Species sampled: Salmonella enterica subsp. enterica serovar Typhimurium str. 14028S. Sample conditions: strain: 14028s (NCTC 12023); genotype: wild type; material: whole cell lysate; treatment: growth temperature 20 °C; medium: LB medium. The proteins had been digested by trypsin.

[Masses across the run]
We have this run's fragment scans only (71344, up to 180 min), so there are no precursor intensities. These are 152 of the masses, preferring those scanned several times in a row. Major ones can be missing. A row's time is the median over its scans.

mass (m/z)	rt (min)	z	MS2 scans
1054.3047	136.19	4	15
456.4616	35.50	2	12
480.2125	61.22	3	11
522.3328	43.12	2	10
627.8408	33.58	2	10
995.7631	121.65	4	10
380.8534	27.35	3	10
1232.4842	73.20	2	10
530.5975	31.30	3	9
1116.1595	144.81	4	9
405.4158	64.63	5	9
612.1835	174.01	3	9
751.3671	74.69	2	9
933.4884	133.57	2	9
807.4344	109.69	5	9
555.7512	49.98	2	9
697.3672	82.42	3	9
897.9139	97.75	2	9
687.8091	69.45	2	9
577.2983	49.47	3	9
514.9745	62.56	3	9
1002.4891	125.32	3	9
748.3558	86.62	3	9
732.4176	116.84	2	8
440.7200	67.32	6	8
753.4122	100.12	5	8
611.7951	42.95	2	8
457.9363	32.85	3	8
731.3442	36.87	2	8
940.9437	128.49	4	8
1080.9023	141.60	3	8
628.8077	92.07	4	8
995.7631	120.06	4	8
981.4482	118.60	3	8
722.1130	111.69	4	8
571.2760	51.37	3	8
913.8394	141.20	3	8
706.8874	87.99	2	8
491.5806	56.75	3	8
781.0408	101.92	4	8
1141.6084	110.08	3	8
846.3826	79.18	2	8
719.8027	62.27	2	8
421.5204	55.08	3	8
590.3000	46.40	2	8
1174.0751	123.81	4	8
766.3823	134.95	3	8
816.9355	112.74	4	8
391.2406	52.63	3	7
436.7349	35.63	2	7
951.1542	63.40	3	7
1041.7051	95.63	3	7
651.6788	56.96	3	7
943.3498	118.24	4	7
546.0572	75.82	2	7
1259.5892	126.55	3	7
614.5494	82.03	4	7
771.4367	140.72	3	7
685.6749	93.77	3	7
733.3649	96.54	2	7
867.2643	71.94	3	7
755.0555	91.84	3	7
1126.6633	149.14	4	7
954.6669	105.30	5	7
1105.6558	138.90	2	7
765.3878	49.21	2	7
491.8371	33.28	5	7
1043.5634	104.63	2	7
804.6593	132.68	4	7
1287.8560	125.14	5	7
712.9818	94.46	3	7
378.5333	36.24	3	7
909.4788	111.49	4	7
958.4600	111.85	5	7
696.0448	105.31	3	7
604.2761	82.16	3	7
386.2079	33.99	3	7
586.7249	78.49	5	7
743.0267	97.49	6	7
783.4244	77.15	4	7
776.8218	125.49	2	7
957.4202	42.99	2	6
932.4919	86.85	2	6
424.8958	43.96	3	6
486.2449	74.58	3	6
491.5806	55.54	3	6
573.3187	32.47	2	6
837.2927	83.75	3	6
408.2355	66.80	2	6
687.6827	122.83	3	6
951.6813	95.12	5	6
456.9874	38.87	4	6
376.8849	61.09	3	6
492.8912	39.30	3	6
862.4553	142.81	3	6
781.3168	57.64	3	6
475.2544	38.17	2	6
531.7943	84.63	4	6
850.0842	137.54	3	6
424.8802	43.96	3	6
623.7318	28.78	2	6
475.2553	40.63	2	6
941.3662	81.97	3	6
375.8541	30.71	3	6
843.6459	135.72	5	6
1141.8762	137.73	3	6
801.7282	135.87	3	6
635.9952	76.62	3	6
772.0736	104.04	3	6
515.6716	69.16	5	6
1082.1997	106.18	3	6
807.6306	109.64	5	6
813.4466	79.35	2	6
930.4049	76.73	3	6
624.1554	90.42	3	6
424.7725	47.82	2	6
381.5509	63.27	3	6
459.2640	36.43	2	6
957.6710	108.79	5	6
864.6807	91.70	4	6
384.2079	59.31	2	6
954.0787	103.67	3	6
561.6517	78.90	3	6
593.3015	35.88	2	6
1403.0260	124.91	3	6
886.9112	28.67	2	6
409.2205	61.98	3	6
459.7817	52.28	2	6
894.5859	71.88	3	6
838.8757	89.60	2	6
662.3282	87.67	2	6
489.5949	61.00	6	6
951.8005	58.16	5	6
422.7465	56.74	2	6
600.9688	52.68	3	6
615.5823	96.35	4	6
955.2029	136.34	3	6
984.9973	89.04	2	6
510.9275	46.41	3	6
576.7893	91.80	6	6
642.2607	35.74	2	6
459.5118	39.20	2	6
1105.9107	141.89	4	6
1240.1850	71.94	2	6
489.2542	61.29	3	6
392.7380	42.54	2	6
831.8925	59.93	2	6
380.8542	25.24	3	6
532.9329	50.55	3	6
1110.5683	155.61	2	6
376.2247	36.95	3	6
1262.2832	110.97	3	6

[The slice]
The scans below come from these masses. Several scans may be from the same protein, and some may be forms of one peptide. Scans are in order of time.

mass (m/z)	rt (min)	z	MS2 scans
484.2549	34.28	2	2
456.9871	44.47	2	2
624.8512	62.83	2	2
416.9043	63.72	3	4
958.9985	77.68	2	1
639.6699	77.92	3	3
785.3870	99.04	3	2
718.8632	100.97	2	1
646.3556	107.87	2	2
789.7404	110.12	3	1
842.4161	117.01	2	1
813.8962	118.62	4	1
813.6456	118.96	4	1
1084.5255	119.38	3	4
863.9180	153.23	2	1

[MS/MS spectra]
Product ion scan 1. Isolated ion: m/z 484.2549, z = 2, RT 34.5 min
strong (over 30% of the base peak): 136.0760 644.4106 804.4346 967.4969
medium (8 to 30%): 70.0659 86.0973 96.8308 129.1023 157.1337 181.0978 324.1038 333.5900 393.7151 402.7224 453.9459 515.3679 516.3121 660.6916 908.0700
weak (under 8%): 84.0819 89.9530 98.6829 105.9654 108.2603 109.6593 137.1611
Fragment annotation: y(4) = 515.37, y(5) +E = 644.41, y(6) +C(cam) = 804.43, y(6)(2+) = 402.72, b(2) +YC(cam) = 324.10, y(1)-H2O = 129.10, y(6)-H2O(2+) = 393.72, Imm-K-NH3 = 84.08, Imm-L/I = 86.10, Imm-Y = 136.08
Interpretation: YC(cam)ELVRK - secure, 98%

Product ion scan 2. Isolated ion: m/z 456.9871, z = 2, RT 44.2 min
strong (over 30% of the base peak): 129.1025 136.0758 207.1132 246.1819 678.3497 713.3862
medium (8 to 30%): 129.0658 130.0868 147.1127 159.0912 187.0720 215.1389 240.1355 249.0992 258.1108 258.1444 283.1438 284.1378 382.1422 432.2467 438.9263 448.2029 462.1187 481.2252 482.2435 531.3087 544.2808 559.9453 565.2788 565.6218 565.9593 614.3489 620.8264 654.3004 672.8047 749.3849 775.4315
Fragment annotation: none
Interpretation: no peptide assigned

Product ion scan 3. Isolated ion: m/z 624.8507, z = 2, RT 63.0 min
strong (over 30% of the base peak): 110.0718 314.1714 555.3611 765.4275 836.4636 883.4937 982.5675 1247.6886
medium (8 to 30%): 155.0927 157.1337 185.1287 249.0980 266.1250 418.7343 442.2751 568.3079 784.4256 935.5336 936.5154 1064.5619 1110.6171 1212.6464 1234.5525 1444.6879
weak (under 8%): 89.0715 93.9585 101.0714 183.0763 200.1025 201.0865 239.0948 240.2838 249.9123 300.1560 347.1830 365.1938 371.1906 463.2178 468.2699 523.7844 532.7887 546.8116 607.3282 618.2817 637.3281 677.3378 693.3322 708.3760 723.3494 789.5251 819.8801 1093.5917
Fragment annotation: y(6) = 765.43, y(7) +A = 836.46, y(7)(2+) = 418.73, y(8) +V = 935.53, y(8)(2+) = 468.27, y(9)(2+) +E = 532.79, y(10)(2+) +A = 568.31, b(2) +LA = 185.13, b(3) +E = 314.17, y(9)-H2O(2+) = 523.78, a(2) = 157.13, internal AEV = 300.16, internal AEVA = 371.19, internal GEYL = 463.22
Interpretation: LAEVAGEYLRK - secure, 99%
Looks chimeric with: HQVVNDLPLGR [z=2] - b(2) = 266.13, b(3) = 365.19, y(4) = 442.28, y(5) = 555.36, b(6) = 693.33, y(9) = 982.57

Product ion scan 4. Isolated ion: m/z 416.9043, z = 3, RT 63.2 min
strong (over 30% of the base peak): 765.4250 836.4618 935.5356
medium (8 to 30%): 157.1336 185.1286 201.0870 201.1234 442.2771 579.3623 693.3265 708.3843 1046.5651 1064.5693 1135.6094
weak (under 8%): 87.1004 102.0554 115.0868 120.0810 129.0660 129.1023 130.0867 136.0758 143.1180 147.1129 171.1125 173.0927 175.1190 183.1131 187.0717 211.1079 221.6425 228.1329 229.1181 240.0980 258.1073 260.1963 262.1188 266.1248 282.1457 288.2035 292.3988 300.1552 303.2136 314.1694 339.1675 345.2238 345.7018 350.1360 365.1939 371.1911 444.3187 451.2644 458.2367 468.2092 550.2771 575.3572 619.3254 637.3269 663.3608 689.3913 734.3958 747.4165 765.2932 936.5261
Same neutral mass as scan 3, at another charge and at about the same time. Shared peaks include scan 3's b(2), b(3), y(6), y(7) and y(8).
Fragment annotation: y(1) +K = 147.11, y(2) +R = 303.21, y(4) +YL = 579.36, y(6) +GE = 765.43, y(7) +A = 836.46, y(8) +V = 935.54, y(9) +E = 1064.57, y(10) +A = 1135.61, b(2) +LA = 185.13, b(3) +E = 314.17, y(1)-H2O = 129.10, y(1)-NH3 = 130.09, y(5)-H2O(2+) = 345.70, y(6)-H2O = 747.42, y(9)-H2O = 1046.57, a(2) = 157.13, internal AG = 129.07, internal VA-CO = 143.12, internal VA = 171.11, internal AE-CO = 173.09, internal GE = 187.07, internal AE = 201.09, internal EV-CO = 201.12, internal EV-H2O = 211.11, internal VAG = 228.13, internal EV = 229.12, internal AGE-H2O = 240.10, internal AGE = 258.11, internal AEV-H2O = 282.15, internal AEV = 300.16, internal GEY = 350.14, internal AEVA = 371.19, Imm-E = 102.06, Imm-Y = 136.08
Interpretation: LAEVAGEYLRK - secure, 99%

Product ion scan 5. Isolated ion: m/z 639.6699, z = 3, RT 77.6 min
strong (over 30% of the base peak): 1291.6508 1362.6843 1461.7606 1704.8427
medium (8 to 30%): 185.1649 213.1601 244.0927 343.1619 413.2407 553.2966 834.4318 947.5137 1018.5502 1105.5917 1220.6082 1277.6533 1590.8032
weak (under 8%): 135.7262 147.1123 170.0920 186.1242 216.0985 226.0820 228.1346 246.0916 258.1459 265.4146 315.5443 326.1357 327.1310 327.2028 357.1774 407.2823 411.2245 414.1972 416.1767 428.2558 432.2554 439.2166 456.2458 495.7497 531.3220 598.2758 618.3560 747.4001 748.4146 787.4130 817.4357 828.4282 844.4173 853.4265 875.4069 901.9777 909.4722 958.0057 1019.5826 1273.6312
Fragment annotation: y(1) +K = 147.11, y(3) +RE = 432.26, y(4) +V = 531.32, y(5) +S = 618.36, y(6) +E = 747.40, y(7) +S = 834.43, y(8) +L = 947.51, y(9) +A = 1018.55, y(10) +S = 1105.59, y(10)(2+) = 553.30, y(11) +D = 1220.61, y(12) +A = 1291.65, y(13) +A = 1362.68, y(14) +V = 1461.76, y(15) +E = 1590.80, y(16) +N = 1704.84, y(17)(2+) +L = 909.47, b(2) +VL = 213.16, b(3) +N = 327.20, b(4) +E = 456.25, y(2)-H2O = 258.15, y(12)-H2O = 1273.63, y(16)-NH3(2+) = 844.42, b(4)-NH3 = 439.22, a(2) = 185.16, internal NE-CO = 216.10, internal NE-H2O = 226.08, internal LN = 228.13, internal NE = 244.09, internal NEV = 343.16, internal LNE = 357.18, internal NEVA = 414.20
Interpretation: VLNEVAADSALSESVREK - secure, 99%

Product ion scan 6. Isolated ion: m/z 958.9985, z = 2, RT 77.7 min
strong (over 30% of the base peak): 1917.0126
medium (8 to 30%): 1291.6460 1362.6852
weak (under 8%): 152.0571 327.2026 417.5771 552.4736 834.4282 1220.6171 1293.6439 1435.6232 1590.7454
The same neutral mass as scan 5, in a different charge state and at about the same time. The peaks in common include scan 5's b(3), y(7), y(11), y(12) and y(13).
Fragment annotation: y(7) = 834.43, y(11) = 1220.62, y(12) +A = 1291.65, y(13) +A = 1362.69, b(3) +VLN = 327.20
Interpretation: VLNEVAADSALSESVREK - probable, 90%

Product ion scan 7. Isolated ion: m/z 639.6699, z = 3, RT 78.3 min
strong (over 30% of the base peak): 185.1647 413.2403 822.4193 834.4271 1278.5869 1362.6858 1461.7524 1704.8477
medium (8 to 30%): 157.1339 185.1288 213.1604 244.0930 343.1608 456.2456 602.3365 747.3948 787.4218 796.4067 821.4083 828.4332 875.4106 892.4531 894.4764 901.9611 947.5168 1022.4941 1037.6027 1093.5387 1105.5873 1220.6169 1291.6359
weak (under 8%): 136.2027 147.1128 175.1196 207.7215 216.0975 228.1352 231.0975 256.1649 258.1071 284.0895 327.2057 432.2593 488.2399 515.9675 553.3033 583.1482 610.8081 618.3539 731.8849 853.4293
Same precursor as scan 5. Recurring here: scan 5's y(8), y(10), y(10)(2+), y(11), y(12), y(13), y(14) and y(16).
Fragment annotation: y(1) +K = 147.11, y(3) +RE = 432.26, y(5) +SV = 618.35, y(6) +E = 747.39, y(7) +S = 834.43, y(8) +L = 947.52, y(10) +SA = 1105.59, y(10)(2+) = 553.30, y(11) +D = 1220.62, y(11)(2+) = 610.81, y(12) +A = 1291.64, y(13) +A = 1362.69, y(14) +V = 1461.75, y(16) +NE = 1704.85, b(2) +VL = 213.16, b(3) +N = 327.21, b(4) +E = 456.25, a(2) = 185.16, internal AL-CO = 157.13, internal AL = 185.13, internal NE-CO = 216.10, internal LN = 228.14, internal NE = 244.09, internal AAD = 258.11, internal NEV = 343.16
Interpretation: VLNEVAADSALSESVREK - secure, 99%

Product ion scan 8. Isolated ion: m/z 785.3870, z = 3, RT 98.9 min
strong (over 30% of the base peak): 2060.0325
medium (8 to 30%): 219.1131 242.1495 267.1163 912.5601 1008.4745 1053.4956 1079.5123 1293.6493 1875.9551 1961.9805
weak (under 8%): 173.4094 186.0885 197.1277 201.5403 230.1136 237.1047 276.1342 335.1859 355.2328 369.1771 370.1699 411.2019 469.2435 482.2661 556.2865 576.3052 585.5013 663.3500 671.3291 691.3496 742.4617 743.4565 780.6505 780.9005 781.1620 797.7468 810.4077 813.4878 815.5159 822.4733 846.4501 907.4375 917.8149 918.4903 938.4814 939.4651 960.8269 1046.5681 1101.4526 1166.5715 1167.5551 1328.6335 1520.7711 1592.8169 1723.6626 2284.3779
Fragment annotation: y(5) = 691.35, y(8) +TSE = 1008.47, y(9) +A = 1079.51, y(11) +TL = 1293.65, y(13) +NL = 1520.77, y(18) = 1875.96, y(18)(2+) = 938.48, y(20) +PS = 2060.03, a(2) = 267.12, internal AN = 186.09, internal AVA = 242.15, internal PSGGA = 370.17, internal PSGGAV = 469.24
Interpretation: YMPSGGAVANLTLATSESWRDK - probable, 90%

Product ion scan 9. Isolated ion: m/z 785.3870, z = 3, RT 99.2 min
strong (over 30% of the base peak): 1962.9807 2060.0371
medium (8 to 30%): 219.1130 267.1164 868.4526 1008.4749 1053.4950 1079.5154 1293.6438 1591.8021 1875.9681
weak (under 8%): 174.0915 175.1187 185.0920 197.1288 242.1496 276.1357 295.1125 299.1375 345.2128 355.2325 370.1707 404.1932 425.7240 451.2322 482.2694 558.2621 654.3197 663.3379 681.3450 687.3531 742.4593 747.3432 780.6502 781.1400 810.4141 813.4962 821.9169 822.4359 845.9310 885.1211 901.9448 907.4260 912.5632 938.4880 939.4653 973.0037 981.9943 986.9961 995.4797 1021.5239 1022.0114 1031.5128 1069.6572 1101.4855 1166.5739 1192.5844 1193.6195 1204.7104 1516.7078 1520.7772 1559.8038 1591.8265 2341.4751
Same precursor as scan 8 and at about the same time. Recurring here: scan 8's y(8), y(9), y(11), y(13), y(18), y(18)(2+) and y(20).
Fragment annotation: y(7) = 907.43, y(8) +T = 1008.47, y(9) +A = 1079.52, y(10) +L = 1192.58, y(11) +T = 1293.64, y(13) +NL = 1520.78, y(14) +A = 1591.80, y(15)(2+) +V = 845.93, y(18) +GGA = 1875.97, y(18)(2+) = 938.49, y(19) +S = 1962.98, y(19)(2+) = 981.99, y(20) +P = 2060.04, y(20)(3+) = 687.35, b(2) +YM = 295.11, y(19)-H2O(2+) = 973.00, y(20)-H2O(2+) = 1021.52, y(20)-NH3(2+) = 1022.01, a(2) = 267.12, internal PS = 185.09, internal AVA = 242.15, internal PSGG = 299.14, internal PSGGA = 370.17
Interpretation: YMPSGGAVANLTLATSESWRDK - secure, 99%

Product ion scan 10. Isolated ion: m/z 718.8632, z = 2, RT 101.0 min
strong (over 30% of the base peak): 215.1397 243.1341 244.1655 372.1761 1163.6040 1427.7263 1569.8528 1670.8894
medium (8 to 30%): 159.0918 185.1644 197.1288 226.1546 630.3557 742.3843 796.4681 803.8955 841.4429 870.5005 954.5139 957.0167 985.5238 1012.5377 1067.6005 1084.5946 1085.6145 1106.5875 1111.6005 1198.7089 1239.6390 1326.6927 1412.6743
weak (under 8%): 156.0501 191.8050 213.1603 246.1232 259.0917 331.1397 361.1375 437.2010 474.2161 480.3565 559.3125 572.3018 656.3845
Fragment annotation: y(6) = 630.36, y(10) = 1106.59, y(11) +G = 1163.60, b(3) +SWG = 331.14, a(2) = 246.12, Imm-W = 159.09
Interpretation: SWGAEYIAADVVR - probable, 90%
Looks chimeric with: LEEITSGDLIVDGLKVNDPK [z=3] - b(2) = 243.13, y(2) = 244.17, b(3) = 372.18, y(5) = 572.30, y(8) = 870.50, y(9) = 985.52, y(10) = 1084.59, y(15) = 1569.85, y(16) = 1670.89

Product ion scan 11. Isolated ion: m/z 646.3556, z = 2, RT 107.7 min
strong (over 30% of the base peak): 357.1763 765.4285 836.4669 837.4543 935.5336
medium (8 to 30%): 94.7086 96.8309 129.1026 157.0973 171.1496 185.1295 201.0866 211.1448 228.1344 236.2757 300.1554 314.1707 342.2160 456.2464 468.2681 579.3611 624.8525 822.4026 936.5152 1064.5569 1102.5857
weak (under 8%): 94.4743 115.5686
Relative to scan 4, the neutral mass is about 43.01 Da heavier. Shared peaks include that scan's y(4), y(6), y(7) and y(8). Shifted by that mass: that scan's b(2) to 228.13, b(3) to 357.18.
Fragment annotation: y(4) = 579.36, y(6) +GE = 765.43, y(7) +A = 836.47, y(8) +V = 935.53, y(8)(2+) = 468.27, b(1) +(carb)-L = 157.10, b(2) +A = 228.13, b(3) +E = 357.18, b(4) +V = 456.25, a(1) = 129.10, internal AE = 201.09, internal AEV = 300.16
Interpretation: (carb)-LAEVAGEYLRK - probable, 90%

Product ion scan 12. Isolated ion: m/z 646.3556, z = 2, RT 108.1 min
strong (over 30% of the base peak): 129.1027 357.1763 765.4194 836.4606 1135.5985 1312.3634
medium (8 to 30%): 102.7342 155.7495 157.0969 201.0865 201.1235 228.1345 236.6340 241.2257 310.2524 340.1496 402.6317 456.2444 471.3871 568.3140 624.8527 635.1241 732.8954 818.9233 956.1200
Same precursor as scan 11 and at about the same time. Recurring here: that scan's b(1), b(2), b(3), b(4), y(6) and y(7).
Fragment annotation: y(6) = 765.42, y(7) +A = 836.46, y(10) +AEV = 1135.60, y(10)(2+) = 568.31, b(1) +(carb)-L = 157.10, b(2) +A = 228.13, b(3) +E = 357.18, b(4) +V = 456.24, a(1) = 129.10, internal AE = 201.09
Interpretation: (carb)-LAEVAGEYLRK - probable, 85% / other - outside chance, 15%

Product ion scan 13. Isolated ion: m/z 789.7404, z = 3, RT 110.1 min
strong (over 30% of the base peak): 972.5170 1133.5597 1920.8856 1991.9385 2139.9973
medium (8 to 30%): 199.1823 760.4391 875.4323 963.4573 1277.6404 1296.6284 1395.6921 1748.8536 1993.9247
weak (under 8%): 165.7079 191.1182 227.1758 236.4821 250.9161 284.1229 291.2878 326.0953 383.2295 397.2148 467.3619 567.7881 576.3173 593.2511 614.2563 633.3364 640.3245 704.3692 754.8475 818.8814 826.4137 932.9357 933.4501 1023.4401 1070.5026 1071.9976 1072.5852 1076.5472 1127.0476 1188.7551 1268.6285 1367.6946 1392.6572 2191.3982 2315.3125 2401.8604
Fragment annotation: y(5) = 576.32, y(7) +AL = 760.44, y(9) +PD = 972.52, b(5) = 633.34, b(6) +A = 704.37, b(9) +SGD = 963.46, b(10) +L = 1076.55, b(11) +G = 1133.56, b(12) +Y = 1296.63, b(13) +V = 1395.69, b(19)-NH3 = 1991.94, a(12) = 1268.63, a(13) = 1367.69, internal PDA = 284.12
Interpretation: RYAEIASGDLGYVPDALGC(cam)VLK - probable, 90%

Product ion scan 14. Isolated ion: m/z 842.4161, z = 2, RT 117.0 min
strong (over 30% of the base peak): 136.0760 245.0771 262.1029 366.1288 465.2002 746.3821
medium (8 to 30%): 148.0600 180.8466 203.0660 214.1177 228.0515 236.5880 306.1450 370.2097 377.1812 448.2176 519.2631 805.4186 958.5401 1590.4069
Fragment annotation: y(1) +E = 148.06, y(2) +N = 262.10, b(3) +AAY = 306.15, b(4) +A = 377.18, b(5) +A = 448.22, b(8) +ANL = 746.38, b(10) +LV = 958.54, y(2)-NH3 = 245.08, internal SD = 203.07, internal VN = 214.12, internal SDY = 366.13, internal AANL = 370.21, internal VSDY = 465.20, Imm-Y = 136.08
Interpretation: AAYAAANLLVSDYVNE - secure, 99%

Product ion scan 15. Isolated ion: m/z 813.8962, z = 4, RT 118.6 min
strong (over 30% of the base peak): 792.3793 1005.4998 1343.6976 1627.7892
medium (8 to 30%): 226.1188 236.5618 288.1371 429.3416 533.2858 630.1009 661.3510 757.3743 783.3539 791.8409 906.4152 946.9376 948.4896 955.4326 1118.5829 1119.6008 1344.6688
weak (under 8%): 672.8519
Fragment annotation: y(5) = 533.29, y(6) +Q = 661.35, y(7) +M = 792.38, y(9) +GV = 948.49, y(10) +G = 1005.50, y(11) +I = 1118.58, y(13) +PQ = 1343.70, b(2) +WT = 288.14, b(13)(2+) = 791.84, internal PQ = 226.12
Interpretation: WTDQSGQERYTTEINVPQIGGVMQMLGGR at M+1 - favoured, 80% / WTDQSGQERYTTEIN(deam)VPQIGGVMQMLGGR - outside chance, 5%

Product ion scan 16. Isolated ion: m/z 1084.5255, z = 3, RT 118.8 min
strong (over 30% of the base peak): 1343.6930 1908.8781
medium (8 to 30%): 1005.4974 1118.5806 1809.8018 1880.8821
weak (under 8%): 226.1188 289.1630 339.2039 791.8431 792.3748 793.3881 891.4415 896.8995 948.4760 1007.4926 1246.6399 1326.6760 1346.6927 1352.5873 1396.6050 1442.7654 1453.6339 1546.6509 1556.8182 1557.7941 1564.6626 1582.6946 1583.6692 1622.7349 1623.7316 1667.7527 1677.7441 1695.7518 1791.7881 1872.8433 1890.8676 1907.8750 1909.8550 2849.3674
Fragment annotation: y(3) +GGR = 289.16, y(7) = 792.37, y(9) +GV = 948.48, y(10) +G = 1005.50, y(11) +I = 1118.58, y(12) +Q = 1246.64, y(13) +P = 1343.69, y(14) +V = 1442.77, y(15) +N = 1556.82, b(11) = 1352.59, b(12) +T = 1453.63, b(13) +E = 1582.69, b(13)(2+) = 791.84, b(14) +I = 1695.75, b(15) +N = 1809.80, b(16) +V = 1908.88, y(13)-NH3 = 1326.68, b(13)-H2O = 1564.66, b(14)-H2O = 1677.74, b(15)-H2O = 1791.79, b(15)-NH3(2+) = 896.90, b(16)-H2O = 1890.87, a(16) = 1880.88, internal PQ = 226.12, internal PQI = 339.20
Interpretation: WTDQSGQERYTTEINVPQIGGVMQMLGGR - secure, 98%

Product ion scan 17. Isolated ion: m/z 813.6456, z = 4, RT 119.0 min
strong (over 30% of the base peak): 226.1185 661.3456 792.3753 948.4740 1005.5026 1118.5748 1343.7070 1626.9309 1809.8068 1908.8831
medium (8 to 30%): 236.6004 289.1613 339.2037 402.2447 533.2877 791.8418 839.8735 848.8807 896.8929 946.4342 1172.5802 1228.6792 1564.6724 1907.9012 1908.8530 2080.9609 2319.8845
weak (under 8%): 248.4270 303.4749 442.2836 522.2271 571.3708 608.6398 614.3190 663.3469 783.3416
Same neutral mass as scan 16, at another charge and at about the same time. Shared peaks include scan 16's b(15), b(16), y(3), y(7), y(9), y(10), y(11) and y(13).
Fragment annotation: y(3) +GGR = 289.16, y(4) +L = 402.24, y(5) +M = 533.29, y(6) +Q = 661.35, y(7) +M = 792.38, y(9) +GV = 948.47, y(10) +G = 1005.50, y(11) +I = 1118.57, y(13) +PQ = 1343.71, b(13)(2+) = 791.84, b(15) +IN = 1809.81, b(16) +V = 1908.88, b(13)-H2O = 1564.67, b(13)-NH3(2+) = 783.34, b(14)-NH3(2+) = 839.87, b(15)-NH3(2+) = 896.89, b(16)-NH3(2+) = 946.43, internal PQ = 226.12, internal PQI = 339.20
Interpretation: WTDQSGQERYTTEINVPQIGGVMQMLGGR - probable, 90%

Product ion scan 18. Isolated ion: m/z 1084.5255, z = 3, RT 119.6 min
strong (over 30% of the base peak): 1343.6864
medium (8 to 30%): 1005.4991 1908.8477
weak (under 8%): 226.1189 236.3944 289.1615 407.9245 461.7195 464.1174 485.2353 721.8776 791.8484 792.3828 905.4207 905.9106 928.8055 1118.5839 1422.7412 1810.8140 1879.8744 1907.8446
The same precursor as scan 16. Shared peaks include that scan's b(13)(2+), b(16), y(3), y(7), y(10), y(11) and y(13).
Fragment annotation: y(3) +GGR = 289.16, y(7) = 792.38, y(10) +GGV = 1005.50, y(11) +I = 1118.58, y(13) +PQ = 1343.69, y(14)(2+) +V = 721.88, b(13)(2+) = 791.85, b(15)(2+) +IN = 905.42, b(16) +V = 1908.85, internal PQ = 226.12
Interpretation: WTDQSGQERYTTEINVPQIGGVMQMLGGR - probable, 90%

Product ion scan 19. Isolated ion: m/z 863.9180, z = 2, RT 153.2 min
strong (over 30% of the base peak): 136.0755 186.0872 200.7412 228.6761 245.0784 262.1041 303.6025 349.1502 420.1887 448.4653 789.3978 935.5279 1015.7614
Fragment annotation: y(2) +NE = 262.10, b(2) +(carb)-AA = 186.09, b(3) +Y = 349.15, b(4) +A = 420.19, b(8) = 789.40, y(2)-NH3 = 245.08, Imm-Y = 136.08
Interpretation: (carb)-AAYAAANLLVSDYVNE - uncertain, 40% / other - uncertain, 60%

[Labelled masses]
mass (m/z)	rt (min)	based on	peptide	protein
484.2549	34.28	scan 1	YC(cam)ELVRK	yaeP
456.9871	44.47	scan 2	not assigned	-
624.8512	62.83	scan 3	LAEVAGEYLRK	ssb
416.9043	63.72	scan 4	LAEVAGEYLRK	ssb
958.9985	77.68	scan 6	VLNEVAADSALSESVREK	yaeP
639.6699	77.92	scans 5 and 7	VLNEVAADSALSESVREK	yaeP
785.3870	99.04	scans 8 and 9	YMPSGGAVANLTLATSESWRDK	ssb
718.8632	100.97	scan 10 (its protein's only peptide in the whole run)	SWGAEYIAADVVR	Malto-oligosyltrehalose trehalohydrolase (A0A0F6B1H2) (rests on one peptide)
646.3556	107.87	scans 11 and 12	(carb)-LAEVAGEYLRK	ssb
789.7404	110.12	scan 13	RYAEIASGDLGYVPDALGC(cam)VLK	yaeP
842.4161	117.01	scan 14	AAYAAANLLVSDYVNE	yaeP
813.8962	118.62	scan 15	WTDQSGQERYTTEINVPQIGGVMQMLGGR at M+1 (uncertain)	ssb
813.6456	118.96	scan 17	WTDQSGQERYTTEINVPQIGGVMQMLGGR	ssb
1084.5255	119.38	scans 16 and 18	WTDQSGQERYTTEINVPQIGGVMQMLGGR	ssb
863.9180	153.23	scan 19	(carb)-AAYAAANLLVSDYVNE (only a guess)	yaeP, if the peptide is right

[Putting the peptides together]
- Scans 1, 5, 6, 7, 13 and 14: 4 peptides of UPF0253 protein YaeP (yaeP, P67551). These scans cover residues 4-66 of its 66 residues. Scan 19 may belong here too.
- Scans 3, 4, 8, 9, 11, 12, 15, 16, 17 and 18: 3 peptides of Single-stranded DNA-binding protein 1 (ssb, P0A2F6). These scans cover residues 23-44, 64-74 and 89-117 of its 176 residues.